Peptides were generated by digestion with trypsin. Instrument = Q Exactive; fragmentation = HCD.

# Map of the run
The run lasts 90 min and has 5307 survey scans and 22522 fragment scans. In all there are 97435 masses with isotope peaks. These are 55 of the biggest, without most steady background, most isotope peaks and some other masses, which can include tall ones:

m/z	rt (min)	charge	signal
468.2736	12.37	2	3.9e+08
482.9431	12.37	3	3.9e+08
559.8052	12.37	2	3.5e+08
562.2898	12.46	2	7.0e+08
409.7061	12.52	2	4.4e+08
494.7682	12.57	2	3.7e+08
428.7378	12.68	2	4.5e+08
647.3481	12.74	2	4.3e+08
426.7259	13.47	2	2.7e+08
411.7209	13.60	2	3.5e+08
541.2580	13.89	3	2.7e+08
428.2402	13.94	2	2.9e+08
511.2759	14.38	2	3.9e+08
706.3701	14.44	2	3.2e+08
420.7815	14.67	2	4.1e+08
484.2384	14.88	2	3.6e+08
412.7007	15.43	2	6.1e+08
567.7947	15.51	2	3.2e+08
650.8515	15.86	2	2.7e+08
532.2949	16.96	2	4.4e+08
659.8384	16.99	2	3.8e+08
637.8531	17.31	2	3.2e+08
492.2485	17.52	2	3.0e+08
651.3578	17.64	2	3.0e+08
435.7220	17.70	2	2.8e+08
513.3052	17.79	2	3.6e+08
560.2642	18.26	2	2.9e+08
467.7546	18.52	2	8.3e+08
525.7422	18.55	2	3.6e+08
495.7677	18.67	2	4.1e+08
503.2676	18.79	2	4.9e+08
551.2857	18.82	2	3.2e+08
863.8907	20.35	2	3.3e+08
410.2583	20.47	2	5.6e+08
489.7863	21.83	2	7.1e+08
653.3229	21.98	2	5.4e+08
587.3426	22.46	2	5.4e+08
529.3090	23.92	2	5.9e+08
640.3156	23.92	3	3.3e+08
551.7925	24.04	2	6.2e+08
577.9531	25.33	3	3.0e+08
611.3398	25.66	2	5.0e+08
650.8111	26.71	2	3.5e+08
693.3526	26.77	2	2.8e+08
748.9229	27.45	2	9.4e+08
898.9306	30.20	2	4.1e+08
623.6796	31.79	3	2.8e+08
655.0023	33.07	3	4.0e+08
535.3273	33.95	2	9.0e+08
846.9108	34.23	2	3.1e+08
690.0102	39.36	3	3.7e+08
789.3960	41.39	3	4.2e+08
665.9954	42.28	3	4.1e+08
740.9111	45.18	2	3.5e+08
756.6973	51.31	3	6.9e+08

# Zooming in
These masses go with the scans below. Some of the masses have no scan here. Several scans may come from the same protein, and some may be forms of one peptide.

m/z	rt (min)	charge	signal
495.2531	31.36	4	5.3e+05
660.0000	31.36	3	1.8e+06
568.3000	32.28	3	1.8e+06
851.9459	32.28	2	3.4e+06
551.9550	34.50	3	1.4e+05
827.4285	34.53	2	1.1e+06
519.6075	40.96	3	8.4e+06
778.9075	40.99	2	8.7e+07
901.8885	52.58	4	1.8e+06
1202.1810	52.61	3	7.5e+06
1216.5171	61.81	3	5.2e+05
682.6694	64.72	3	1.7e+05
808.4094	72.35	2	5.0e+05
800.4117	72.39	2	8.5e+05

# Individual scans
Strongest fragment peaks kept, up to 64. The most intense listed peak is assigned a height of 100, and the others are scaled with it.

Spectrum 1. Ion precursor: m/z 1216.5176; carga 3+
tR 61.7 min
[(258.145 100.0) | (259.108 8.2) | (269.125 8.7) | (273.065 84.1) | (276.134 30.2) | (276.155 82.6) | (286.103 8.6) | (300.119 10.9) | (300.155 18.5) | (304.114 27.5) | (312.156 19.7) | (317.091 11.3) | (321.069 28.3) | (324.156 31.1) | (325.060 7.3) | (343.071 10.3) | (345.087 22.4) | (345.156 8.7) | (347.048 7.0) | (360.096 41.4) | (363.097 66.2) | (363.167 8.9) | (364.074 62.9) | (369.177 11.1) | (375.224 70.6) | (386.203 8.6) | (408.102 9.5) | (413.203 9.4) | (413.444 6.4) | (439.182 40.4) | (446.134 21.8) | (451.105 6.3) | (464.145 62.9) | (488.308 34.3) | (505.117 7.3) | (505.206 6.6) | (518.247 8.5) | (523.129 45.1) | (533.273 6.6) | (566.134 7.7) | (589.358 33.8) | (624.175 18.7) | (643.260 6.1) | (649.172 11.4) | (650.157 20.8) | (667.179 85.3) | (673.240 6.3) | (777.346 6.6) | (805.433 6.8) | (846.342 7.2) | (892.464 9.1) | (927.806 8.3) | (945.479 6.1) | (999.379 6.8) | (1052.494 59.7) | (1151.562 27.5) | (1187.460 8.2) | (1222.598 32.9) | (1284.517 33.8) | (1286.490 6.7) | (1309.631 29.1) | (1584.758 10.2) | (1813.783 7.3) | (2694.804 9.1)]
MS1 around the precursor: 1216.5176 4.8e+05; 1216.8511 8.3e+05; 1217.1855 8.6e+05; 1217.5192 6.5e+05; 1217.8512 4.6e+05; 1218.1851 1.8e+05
Fragment assignments: 276.155 y(2) +EK | 375.224 y(3) +V | 488.308 y(4) +L | 589.358 y(5) +T | 805.433 y(7) +SE | 892.464 y(8) +S | 1052.494 y(9) +C[Carbamidomethyl] | 1151.562 y(10) +V | 1222.598 y(11) +A | 1309.631 y(12) +S | 1584.758 y(14) +FQ | 364.074 b(2) +[Carbamyl]-C[Carbamidomethyl]C[Carbamidomethyl] | 451.105 b(3) +S | 566.134 b(4) +D | 667.179 b(5) +T | 258.145 y(2)-H2O | 649.172 b(5)-H2O | 276.134 internal FQ | 286.103 internal SDT-H2O | 300.155 internal ADL | 304.114 internal SDT | 324.156 internal PPE | 345.087 internal C[Carbamidomethyl]SD-H2O | 345.156 internal FQS-H2O | 363.097 internal C[Carbamidomethyl]SD | 363.167 internal FQS | 386.203 internal QSAV | 439.182 internal PPED | 464.145 internal C[Carbamidomethyl]SDT
Peptide call: [Carbamyl]-C[Carbamidomethyl]C[Carbamidomethyl]SDTPPEDC[Carbamidomethyl]ERDVADLFQSAVC[Carbamidomethyl]SSETLVEK - moderate

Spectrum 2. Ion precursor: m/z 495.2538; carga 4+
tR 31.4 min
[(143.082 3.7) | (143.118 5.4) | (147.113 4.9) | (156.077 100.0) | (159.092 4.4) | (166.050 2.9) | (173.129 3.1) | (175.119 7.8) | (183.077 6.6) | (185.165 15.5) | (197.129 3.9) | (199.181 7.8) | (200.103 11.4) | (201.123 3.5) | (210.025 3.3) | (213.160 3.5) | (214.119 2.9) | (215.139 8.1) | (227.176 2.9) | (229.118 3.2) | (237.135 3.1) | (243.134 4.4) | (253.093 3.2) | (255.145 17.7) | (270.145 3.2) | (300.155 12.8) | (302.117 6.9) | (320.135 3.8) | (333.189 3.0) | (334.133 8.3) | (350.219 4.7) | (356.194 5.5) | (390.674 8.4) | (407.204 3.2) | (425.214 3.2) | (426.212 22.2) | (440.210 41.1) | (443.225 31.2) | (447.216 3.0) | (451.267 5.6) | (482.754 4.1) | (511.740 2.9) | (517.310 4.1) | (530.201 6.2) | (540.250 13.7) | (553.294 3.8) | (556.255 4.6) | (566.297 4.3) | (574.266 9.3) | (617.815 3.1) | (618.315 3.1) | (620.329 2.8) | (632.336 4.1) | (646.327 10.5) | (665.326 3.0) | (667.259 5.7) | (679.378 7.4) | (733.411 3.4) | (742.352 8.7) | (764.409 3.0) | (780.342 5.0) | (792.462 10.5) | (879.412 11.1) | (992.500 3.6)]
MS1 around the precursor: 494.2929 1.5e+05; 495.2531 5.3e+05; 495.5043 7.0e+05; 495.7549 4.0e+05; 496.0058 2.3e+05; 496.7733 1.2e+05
Fragment assignments: 156.077 y(1) +H | 255.145 y(2) +V | 356.194 y(3) +T | 443.225 y(4) +S | 574.266 y(5) +M | 213.160 b(2) +VI | 350.219 b(3) +H | 742.352 b(6) +DNY | 879.412 b(7) +H | 440.210 b(7)^2 | 992.500 b(8) +I | 553.294 b(9)^2 +I | 617.815 b(10)^2 +E | 646.327 b(11)^2 +G | 237.135 y(2)-H2O | 425.214 y(4)-H2O | 556.255 y(5)-H2O | 185.165 a(2) | 173.129 internal TV-CO | 199.181 internal II-CO | 201.123 internal TV | 215.139 internal IE-CO | 227.176 internal II | 243.134 internal IE | 253.093 internal HD | 300.155 internal IEG | 530.201 internal HDNY | 618.315 b(10)^2 M+1
Peptide call: VIHDNYHIIEGLMSTVH - very high

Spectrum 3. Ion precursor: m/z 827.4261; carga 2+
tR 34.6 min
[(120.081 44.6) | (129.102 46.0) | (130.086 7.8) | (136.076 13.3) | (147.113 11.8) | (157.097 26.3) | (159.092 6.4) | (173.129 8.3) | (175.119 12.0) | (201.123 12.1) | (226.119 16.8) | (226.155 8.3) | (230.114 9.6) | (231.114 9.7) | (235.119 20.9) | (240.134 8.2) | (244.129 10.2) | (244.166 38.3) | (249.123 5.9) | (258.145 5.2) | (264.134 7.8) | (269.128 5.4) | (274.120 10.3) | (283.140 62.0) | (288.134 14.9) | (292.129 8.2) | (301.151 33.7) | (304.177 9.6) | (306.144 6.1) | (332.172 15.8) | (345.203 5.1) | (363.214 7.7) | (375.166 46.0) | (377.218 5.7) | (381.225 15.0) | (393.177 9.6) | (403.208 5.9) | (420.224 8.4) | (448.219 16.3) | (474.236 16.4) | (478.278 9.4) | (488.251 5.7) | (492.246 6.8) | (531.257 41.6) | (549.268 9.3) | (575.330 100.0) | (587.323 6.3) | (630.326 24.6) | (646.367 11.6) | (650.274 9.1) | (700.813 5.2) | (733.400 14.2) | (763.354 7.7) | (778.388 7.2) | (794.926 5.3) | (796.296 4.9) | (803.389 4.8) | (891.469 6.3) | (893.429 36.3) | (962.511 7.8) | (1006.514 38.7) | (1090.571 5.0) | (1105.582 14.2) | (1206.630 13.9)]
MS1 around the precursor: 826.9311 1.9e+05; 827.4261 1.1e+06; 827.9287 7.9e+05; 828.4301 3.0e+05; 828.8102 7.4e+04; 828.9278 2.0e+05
Fragment assignments: 147.113 y(1) +K | 244.166 y(2) +P | 381.225 y(3) +H | 478.278 y(4) +P | 575.330 y(5) +P | 646.367 y(6) +A | 733.400 y(7) +S | 893.429 y(8) +C[Carbamidomethyl] | 1006.514 y(9) +I | 1105.582 y(10) +V | 1206.630 y(11) +T | 157.097 b(1) +[Carbamyl]-L | 244.129 b(2) +S | 301.151 b(3) +G | 448.219 b(4) +F | 549.268 b(5) +T | 130.086 y(1)-NH3 | 226.155 y(2)-H2O | 363.214 y(3)-H2O | 226.119 b(2)-H2O | 283.140 b(3)-H2O | 531.257 b(5)-H2O | 630.326 b(6)-H2O | 129.102 a(1) | 420.224 a(4) | 173.129 internal TV-CO | 201.123 internal TV | 231.114 internal FT-H2O | 235.119 internal PH | 249.123 internal FT | 274.120 internal IC[Carbamidomethyl] | 288.134 internal GFT-H2O | 292.129 internal SGF | 306.144 internal GFT | 332.172 internal PPH | 393.177 internal SGFT | 403.208 internal APPH | 474.236 internal TVIC[Carbamidomethyl] | 120.081 immonium F
Peptide call: [Carbamyl]-LSGFTVIC[Carbamidomethyl]SAPPHPK - high

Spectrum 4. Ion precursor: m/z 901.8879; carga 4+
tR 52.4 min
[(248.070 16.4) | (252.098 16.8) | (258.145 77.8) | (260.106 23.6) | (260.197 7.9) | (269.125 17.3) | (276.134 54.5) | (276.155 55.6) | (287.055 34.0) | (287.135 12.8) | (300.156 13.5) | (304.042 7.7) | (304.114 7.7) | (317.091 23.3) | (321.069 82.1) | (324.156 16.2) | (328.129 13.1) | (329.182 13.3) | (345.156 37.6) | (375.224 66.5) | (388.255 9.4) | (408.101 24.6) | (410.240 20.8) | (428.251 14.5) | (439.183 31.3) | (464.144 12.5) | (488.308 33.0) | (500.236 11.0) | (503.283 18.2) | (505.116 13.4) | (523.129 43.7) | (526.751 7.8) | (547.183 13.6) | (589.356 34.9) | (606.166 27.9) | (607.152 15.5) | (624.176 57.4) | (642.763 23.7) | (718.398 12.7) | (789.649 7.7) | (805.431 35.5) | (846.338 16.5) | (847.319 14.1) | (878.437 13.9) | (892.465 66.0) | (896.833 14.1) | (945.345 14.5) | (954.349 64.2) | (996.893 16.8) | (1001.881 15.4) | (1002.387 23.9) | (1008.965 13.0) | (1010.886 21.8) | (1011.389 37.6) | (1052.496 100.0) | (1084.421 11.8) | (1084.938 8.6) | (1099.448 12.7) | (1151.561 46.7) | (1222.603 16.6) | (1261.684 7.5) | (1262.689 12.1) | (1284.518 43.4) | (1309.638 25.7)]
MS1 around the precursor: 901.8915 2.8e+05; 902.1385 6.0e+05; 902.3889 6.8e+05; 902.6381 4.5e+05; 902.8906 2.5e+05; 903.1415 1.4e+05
Fragment assignments: 276.155 y(2) +EK | 375.224 y(3) +V | 488.308 y(4) +L | 589.356 y(5) +T | 718.398 y(6) +E | 805.431 y(7) +S | 892.465 y(8) +S | 1052.496 y(9) +C[Carbamidomethyl] | 526.751 y(9)^2 | 1151.561 y(10) +V | 1222.603 y(11) +A | 1309.638 y(12) +S | 321.069 b(2) +C[Carbamidomethyl]C[Carbamidomethyl] | 408.101 b(3) +S | 523.129 b(4) +D | 624.176 b(5) +T | 896.833 b(15)^2 | 954.349 b(16)^2 +D | 1010.886 b(17)^2 +L | 1084.421 b(18)^2 +F | 258.145 y(2)-H2O | 505.116 b(4)-H2O | 606.166 b(5)-H2O | 945.345 b(16)-H2O^2 | 1001.881 b(17)-H2O^2 | 248.070 internal C[Carbamidomethyl]S | 260.106 internal VC[Carbamidomethyl] | 269.125 internal QSA-H2O | 276.134 internal FQ | 287.135 internal QSA | 300.156 internal ADL | 304.114 internal SDT | 324.156 internal PPE | 439.183 internal PPED | 464.144 internal C[Carbamidomethyl]SDT | 1002.387 b(17)-H2O^2 M+1 | 1011.389 b(17)^2 M+1
Peptide call: C[Carbamidomethyl]C[Carbamidomethyl]SDTPPEDC[Carbamidomethyl]ERDVADLFQSAVC[Carbamidomethyl]SSETLVEK - very high

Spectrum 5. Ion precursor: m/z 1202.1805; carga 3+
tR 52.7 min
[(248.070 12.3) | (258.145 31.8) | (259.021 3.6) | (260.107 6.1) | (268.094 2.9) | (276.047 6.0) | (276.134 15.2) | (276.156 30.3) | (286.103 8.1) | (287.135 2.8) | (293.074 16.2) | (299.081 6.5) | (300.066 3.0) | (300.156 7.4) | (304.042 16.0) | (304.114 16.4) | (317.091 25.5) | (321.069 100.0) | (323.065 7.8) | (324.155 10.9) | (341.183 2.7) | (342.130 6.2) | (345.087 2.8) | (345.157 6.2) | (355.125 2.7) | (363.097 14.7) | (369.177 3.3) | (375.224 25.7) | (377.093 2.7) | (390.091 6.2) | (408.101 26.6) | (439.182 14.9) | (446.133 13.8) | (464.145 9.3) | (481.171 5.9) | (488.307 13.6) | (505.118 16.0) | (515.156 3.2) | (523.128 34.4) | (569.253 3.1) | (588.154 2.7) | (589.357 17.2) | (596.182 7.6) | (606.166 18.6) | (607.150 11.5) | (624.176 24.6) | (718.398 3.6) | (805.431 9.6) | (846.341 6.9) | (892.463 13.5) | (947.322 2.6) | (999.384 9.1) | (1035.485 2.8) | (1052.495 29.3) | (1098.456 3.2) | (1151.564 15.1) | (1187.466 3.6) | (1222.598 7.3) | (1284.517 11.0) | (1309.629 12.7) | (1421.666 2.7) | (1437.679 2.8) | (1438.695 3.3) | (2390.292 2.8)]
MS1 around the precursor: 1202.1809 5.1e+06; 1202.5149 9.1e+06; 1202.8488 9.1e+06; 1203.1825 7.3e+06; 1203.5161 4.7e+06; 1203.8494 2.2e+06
The same neutral mass as scan 4, at another charge and at about the same time. The peaks in common include scan 4's y(5), y(6), y(7), y(8), y(9), y(10), y(11) and y(12).
Fragment assignments: 276.156 y(2) +EK | 375.224 y(3) +V | 488.307 y(4) +L | 589.357 y(5) +T | 718.398 y(6) +E | 805.431 y(7) +S | 892.463 y(8) +S | 1052.495 y(9) +C[Carbamidomethyl] | 1151.564 y(10) +V | 1222.598 y(11) +A | 1309.629 y(12) +S | 1437.679 y(13) +Q | 321.069 b(2) +C[Carbamidomethyl]C[Carbamidomethyl] | 408.101 b(3) +S | 523.128 b(4) +D | 624.176 b(5) +T | 947.322 b(8) +PPE | 258.145 y(2)-H2O | 390.091 b(3)-H2O | 505.118 b(4)-H2O | 606.166 b(5)-H2O | 293.074 a(2) | 596.182 a(5) | 248.070 internal C[Carbamidomethyl]S | 260.107 internal VC[Carbamidomethyl] | 276.134 internal FQ | 286.103 internal SDT-H2O | 287.135 internal QSA | 300.156 internal ADL | 304.114 internal SDT | 324.155 internal PPE | 342.130 internal PED | 345.087 internal C[Carbamidomethyl]SD-H2O | 363.097 internal C[Carbamidomethyl]SD | 439.182 internal PPED | 464.145 internal C[Carbamidomethyl]SDT
Peptide call: C[Carbamidomethyl]C[Carbamidomethyl]SDTPPEDC[Carbamidomethyl]ERDVADLFQSAVC[Carbamidomethyl]SSETLVEK - very high

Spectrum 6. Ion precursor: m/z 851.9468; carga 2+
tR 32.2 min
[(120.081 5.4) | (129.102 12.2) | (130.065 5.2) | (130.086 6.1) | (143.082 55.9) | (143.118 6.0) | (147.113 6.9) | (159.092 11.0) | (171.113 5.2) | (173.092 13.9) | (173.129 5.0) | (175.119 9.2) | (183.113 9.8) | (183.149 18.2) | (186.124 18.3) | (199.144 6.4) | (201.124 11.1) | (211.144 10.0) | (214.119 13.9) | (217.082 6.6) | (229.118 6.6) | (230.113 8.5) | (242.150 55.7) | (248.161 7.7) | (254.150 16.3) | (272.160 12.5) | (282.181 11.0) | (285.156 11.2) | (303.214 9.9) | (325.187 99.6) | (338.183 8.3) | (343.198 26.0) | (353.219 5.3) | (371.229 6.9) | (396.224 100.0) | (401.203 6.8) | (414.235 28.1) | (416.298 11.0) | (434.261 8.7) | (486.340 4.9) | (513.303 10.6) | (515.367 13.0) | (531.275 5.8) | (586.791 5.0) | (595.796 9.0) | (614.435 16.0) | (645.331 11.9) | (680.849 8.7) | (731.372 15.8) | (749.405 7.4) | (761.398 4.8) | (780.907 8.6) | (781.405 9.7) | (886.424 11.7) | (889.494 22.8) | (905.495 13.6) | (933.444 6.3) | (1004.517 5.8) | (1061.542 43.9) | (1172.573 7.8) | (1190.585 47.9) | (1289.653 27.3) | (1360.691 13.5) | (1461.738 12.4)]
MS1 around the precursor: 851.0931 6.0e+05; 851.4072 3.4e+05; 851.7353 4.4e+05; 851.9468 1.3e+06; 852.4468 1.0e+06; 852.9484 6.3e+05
Fragment assignments: 147.113 y(1) +K | 303.214 y(2) +R | 416.298 y(3) +L | 515.367 y(4) +V | 614.435 y(5) +V | 889.494 y(7) +C[Carbamidomethyl]D | 1004.517 y(8) +D | 1061.542 y(9) +G | 531.275 y(9)^2 | 1190.585 y(10) +E | 595.796 y(10)^2 | 1289.653 y(11) +V | 645.331 y(11)^2 | 1360.691 y(12) +A | 680.849 y(12)^2 | 1461.738 y(13) +T | 731.372 y(13)^2 | 780.907 y(14)^2 +V | 143.082 b(1) +[Carbamyl]-V | 242.150 b(2) +V | 343.198 b(3) +T | 414.235 b(4) +A | 513.303 b(5) +V | 129.102 y(1)-H2O | 130.086 y(1)-NH3 | 1172.573 y(10)-H2O | 586.791 y(10)-H2O^2 | 325.187 b(3)-H2O | 396.224 b(4)-H2O | 143.118 internal AV-CO | 171.113 internal AV | 173.092 internal TA | 173.129 internal VT-CO | 183.113 internal VT-H2O | 199.144 internal VV | 201.124 internal VT | 229.118 internal VE | 254.150 internal VTA-H2O | 272.160 internal VTA | 371.229 internal VTAV | 401.203 internal TAVE | 781.405 y(14)^2 M+1
Peptide call: [Carbamyl]-VVTAVEGDC[Carbamidomethyl]DVVLRK - high

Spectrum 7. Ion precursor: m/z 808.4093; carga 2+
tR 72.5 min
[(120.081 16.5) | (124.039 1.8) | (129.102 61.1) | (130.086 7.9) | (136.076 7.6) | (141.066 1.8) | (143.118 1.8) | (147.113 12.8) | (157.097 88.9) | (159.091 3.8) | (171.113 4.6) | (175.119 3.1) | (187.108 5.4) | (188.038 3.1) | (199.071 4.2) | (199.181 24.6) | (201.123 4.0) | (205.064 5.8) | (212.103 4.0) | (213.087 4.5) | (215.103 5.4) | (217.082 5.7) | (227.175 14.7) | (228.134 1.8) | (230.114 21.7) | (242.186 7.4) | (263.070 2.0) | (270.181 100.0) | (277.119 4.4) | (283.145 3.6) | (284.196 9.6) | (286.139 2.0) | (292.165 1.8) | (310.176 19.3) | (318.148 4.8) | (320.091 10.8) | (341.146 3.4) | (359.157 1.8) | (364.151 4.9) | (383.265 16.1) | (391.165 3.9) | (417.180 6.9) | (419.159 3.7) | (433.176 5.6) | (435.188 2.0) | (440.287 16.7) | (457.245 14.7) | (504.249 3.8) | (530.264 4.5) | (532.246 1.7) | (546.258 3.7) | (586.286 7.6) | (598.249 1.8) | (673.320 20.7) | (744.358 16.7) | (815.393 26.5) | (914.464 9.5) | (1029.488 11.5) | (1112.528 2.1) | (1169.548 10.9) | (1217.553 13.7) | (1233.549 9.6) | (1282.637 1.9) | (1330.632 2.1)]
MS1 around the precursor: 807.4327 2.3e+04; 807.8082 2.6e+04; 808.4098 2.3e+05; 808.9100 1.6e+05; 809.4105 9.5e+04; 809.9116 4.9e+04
Fragment assignments: 147.113 y(1) +K | 310.176 y(2) +Y | 457.245 y(3) +F | 586.286 y(4) +E | 673.320 y(5) +S | 744.358 y(6) +A | 815.393 y(7) +A | 914.464 y(8) +V | 1029.488 y(9) +D | 1233.549 y(11) +GM[Oxidation] | 157.097 b(1) +[Carbamyl]-I | 270.181 b(2) +I | 383.265 b(3) +I | 440.287 b(4) +G | 130.086 y(1)-NH3 | 292.165 y(2)-H2O | 1112.528 y(10)-CH4SO | 1169.548 y(11)-CH4SO | 1282.637 y(12)-CH4SO | 129.102 a(1) | 242.186 a(2) | 143.118 internal IG-CO | 171.113 internal IG | 187.108 internal DV-CO | 199.071 internal SE-H2O | 199.181 internal II-CO | 205.064 internal GM[Oxidation] | 212.103 internal AAS-H2O | 215.103 internal DV | 217.082 internal SE | 227.175 internal II | 230.114 internal AAS | 263.070 internal M[Oxidation]D | 277.119 internal EF | 284.196 internal IIG | 286.139 internal DVA | 318.148 internal IGM[Oxidation] | 320.091 internal GM[Oxidation]D | 359.157 internal AASE | 364.151 internal SEF | 419.159 internal GM[Oxidation]DV | 433.176 internal IGM[Oxidation]D | 435.188 internal ASEF | 120.081 immonium F | 136.076 immonium Y
Peptide call: [Carbamyl]-IIIGM[Oxidation]DVAASEFYK - high

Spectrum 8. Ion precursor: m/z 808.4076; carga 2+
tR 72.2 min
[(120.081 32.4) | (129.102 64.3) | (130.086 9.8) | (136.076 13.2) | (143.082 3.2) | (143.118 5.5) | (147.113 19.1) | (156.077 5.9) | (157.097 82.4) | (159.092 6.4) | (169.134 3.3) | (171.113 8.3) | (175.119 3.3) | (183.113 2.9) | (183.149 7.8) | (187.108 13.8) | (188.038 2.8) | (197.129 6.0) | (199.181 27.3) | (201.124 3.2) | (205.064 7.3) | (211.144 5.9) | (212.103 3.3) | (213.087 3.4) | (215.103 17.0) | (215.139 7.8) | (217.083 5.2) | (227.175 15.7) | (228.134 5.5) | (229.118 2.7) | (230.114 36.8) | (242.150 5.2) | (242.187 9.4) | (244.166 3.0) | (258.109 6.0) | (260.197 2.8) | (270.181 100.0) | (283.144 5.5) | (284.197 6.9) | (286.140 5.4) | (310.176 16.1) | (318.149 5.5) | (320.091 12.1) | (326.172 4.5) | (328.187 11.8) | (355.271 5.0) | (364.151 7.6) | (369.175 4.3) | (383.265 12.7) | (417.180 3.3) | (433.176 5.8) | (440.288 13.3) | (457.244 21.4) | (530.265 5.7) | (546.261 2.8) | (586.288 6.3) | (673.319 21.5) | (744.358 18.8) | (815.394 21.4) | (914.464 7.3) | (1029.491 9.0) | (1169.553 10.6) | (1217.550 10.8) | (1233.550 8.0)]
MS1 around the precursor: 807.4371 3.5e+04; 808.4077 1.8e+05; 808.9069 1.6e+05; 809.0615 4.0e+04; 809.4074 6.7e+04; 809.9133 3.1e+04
The same precursor as scan 7 and at about the same time. Shared peaks include that scan's y(3), y(4), y(5), y(6), y(7), y(8), y(9) and y(11).
Fragment assignments: 147.113 y(1) +K | 310.176 y(2) +Y | 457.244 y(3) +F | 586.288 y(4) +E | 673.319 y(5) +S | 744.358 y(6) +A | 815.394 y(7) +A | 914.464 y(8) +V | 1029.491 y(9) +D | 1233.550 y(11) +GM[Oxidation] | 157.097 b(1) +[Carbamyl]-I | 270.181 b(2) +I | 383.265 b(3) +I | 440.288 b(4) +G | 130.086 y(1)-NH3 | 1169.553 y(11)-CH4SO | 129.102 a(1) | 242.187 a(2) | 355.271 a(3) | 143.082 internal AA | 143.118 internal IG-CO | 171.113 internal IG | 187.108 internal DV-CO | 199.181 internal II-CO | 205.064 internal GM[Oxidation] | 212.103 internal AAS-H2O | 215.103 internal DV | 217.083 internal SE | 227.175 internal II | 230.114 internal AAS | 242.150 internal VAA | 284.197 internal IIG | 286.140 internal DVA | 318.149 internal IGM[Oxidation] | 320.091 internal GM[Oxidation]D | 364.151 internal SEF | 433.176 internal IGM[Oxidation]D | 120.081 immonium F | 136.076 immonium Y
Peptide call: [Carbamyl]-IIIGM[Oxidation]DVAASEFYK - high

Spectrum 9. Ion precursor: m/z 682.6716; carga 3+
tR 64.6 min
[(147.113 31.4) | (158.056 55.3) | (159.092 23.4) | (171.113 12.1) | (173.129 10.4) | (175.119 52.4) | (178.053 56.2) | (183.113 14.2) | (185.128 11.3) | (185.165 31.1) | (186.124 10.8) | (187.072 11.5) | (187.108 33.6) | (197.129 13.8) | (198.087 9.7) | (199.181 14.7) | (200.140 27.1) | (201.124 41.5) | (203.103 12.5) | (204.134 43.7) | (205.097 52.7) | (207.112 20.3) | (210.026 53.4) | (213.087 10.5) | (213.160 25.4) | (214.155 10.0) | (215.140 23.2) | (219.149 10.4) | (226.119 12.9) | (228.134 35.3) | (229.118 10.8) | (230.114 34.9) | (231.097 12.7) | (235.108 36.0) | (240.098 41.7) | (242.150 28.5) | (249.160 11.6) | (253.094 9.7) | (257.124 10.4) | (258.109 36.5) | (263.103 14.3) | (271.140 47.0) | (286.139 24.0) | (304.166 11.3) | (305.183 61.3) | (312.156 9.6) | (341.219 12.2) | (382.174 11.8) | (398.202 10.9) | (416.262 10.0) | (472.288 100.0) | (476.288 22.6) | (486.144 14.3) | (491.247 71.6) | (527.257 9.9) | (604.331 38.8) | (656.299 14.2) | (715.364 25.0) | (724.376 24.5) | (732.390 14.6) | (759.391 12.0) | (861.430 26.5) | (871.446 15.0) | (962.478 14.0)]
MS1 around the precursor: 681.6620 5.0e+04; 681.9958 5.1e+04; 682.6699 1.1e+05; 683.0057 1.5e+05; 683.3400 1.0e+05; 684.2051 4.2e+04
Fragment assignments: 147.113 y(1) +K | 204.134 y(2) +G | 305.183 y(3) +T | 491.247 y(5) +GE | 604.331 y(6) +I | 732.390 y(7) +Q | 861.430 y(8) +E | 962.478 y(9) +T | 158.056 b(1) +[Carbamyl]-N | 271.140 b(2) +L | 527.257 b(4) +QQ | 656.299 b(5) +E | 186.124 y(2)-H2O | 187.108 y(2)-NH3 | 715.364 y(7)-NH3 | 382.174 b(3)-NH3
Peptide call: [Carbamyl]-NLQQEISDLTEQIGETGK - high

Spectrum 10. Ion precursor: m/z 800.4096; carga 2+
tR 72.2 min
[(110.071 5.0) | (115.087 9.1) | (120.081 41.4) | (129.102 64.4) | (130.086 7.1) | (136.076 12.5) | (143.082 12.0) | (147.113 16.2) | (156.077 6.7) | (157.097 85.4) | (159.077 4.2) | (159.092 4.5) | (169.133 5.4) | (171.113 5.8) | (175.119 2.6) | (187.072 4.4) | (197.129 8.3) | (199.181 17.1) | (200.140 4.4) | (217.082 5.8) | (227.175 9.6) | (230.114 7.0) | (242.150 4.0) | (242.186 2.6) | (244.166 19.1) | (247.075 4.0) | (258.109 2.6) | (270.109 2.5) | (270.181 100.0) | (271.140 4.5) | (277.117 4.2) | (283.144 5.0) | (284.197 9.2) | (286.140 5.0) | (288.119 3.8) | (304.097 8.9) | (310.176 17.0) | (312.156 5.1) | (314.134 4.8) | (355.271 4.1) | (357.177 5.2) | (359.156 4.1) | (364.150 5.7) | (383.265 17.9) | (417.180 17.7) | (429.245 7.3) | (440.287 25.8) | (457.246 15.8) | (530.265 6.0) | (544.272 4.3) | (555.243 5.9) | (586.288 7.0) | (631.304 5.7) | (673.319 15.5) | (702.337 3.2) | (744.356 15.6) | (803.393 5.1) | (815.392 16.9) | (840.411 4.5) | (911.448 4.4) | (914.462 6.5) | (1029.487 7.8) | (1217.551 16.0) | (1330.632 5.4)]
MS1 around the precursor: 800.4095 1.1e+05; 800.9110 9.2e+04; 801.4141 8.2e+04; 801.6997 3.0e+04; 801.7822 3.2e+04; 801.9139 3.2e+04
Against scan 8, the neutral mass is about 16.00 Da lighter. Recurring here: scan 8's y(2), y(3), y(4), y(5), y(6), y(7), y(8) and y(9). Shifted by that mass: scan 8's y(11) to 1217.551.
Fragment assignments: 147.113 y(1) +K | 310.176 y(2) +Y | 457.246 y(3) +F | 586.288 y(4) +E | 673.319 y(5) +S | 744.356 y(6) +A | 815.392 y(7) +A | 914.462 y(8) +V | 1029.487 y(9) +D | 1217.551 y(11) +GM | 1330.632 y(12) +I | 157.097 b(1) +[Carbamyl]-I | 270.181 b(2) +I | 383.265 b(3) +I | 440.287 b(4) +G | 130.086 y(1)-NH3 | 129.102 a(1) | 242.186 a(2) | 355.271 a(3) | 115.087 internal AA-CO | 143.082 internal AA | 159.077 internal AS | 171.113 internal IG | 199.181 internal II-CO | 217.082 internal SE | 227.175 internal II | 230.114 internal AAS | 242.150 internal VAA | 247.075 internal MD | 270.109 internal ASE-H2O | 277.117 internal EF | 284.197 internal IIG | 286.140 internal DVA | 288.119 internal ASE | 304.097 internal GMD | 357.177 internal DVAA | 359.156 internal AASE | 364.150 internal SEF | 417.180 internal IGMD | 120.081 immonium F | 136.076 immonium Y
Peptide call: [Carbamyl]-IIIGMDVAASEFYK - high

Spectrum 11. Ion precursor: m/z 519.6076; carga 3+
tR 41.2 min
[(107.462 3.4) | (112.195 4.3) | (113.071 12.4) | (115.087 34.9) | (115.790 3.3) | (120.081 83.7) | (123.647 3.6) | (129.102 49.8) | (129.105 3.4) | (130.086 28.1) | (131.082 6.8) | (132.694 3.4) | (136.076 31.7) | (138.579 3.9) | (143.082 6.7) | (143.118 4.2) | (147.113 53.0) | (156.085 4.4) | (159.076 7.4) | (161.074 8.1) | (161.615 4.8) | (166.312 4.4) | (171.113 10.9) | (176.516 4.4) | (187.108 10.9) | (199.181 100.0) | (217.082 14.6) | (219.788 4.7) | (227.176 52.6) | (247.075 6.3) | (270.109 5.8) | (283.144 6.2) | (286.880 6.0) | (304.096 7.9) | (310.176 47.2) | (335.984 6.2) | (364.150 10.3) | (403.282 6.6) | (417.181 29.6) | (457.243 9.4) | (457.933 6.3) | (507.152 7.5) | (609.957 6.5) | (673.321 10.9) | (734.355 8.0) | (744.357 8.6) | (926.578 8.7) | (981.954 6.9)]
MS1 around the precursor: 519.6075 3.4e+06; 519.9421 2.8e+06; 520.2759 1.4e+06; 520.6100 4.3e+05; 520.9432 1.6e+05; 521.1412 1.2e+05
Relative to scan 10, this peptide measures about 43.00 Da lighter. The peaks in common include that scan's y(1), y(2), y(3), y(5) and y(6). Moved by the same mass: that scan's b(2) to 227.176.
Fragment assignments: 147.113 y(1) +K | 310.176 y(2) +Y | 457.243 y(3) +F | 673.321 y(5) +SE | 744.357 y(6) +A | 227.176 b(2) +II | 129.102 y(1)-H2O | 130.086 y(1)-NH3 | 199.181 a(2) | 115.087 internal AA-CO | 131.082 internal AS-CO | 143.082 internal AA | 143.118 internal IG-CO | 159.076 internal AS | 171.113 internal IG | 217.082 internal SE | 247.075 internal MD | 304.096 internal GMD | 364.150 internal SEF | 417.181 internal IGMD | 120.081 immonium F | 136.076 immonium Y
Peptide call: IIIGMDVAASEFYK - high

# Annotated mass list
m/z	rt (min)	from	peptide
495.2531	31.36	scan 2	VIHDNYHIIEGLMSTVH
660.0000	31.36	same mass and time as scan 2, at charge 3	VIHDNYHIIEGLMSTVH
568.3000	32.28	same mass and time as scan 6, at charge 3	[Carbamyl]-VVTAVEGDC[Carbamidomethyl]DVVLRK
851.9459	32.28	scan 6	[Carbamyl]-VVTAVEGDC[Carbamidomethyl]DVVLRK
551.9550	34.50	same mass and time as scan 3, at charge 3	[Carbamyl]-LSGFTVIC[Carbamidomethyl]SAPPHPK
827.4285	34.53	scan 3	[Carbamyl]-LSGFTVIC[Carbamidomethyl]SAPPHPK
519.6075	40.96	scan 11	IIIGMDVAASEFYK
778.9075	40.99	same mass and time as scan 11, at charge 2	IIIGMDVAASEFYK
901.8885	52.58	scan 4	C[Carbamidomethyl]C[Carbamidomethyl]SDTPPEDC[Carbamidomethyl]ERDVADLFQSAVC[Carbamidomethyl]SSETLVEK
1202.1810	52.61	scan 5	C[Carbamidomethyl]C[Carbamidomethyl]SDTPPEDC[Carbamidomethyl]ERDVADLFQSAVC[Carbamidomethyl]SSETLVEK
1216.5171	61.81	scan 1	[Carbamyl]-C[Carbamidomethyl]C[Carbamidomethyl]SDTPPEDC[Carbamidomethyl]ERDVADLFQSAVC[Carbamidomethyl]SSETLVEK (uncertain)
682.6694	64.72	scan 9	[Carbamyl]-NLQQEISDLTEQIGETGK
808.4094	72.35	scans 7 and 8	[Carbamyl]-IIIGM[Oxidation]DVAASEFYK
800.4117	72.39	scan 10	[Carbamyl]-IIIGMDVAASEFYK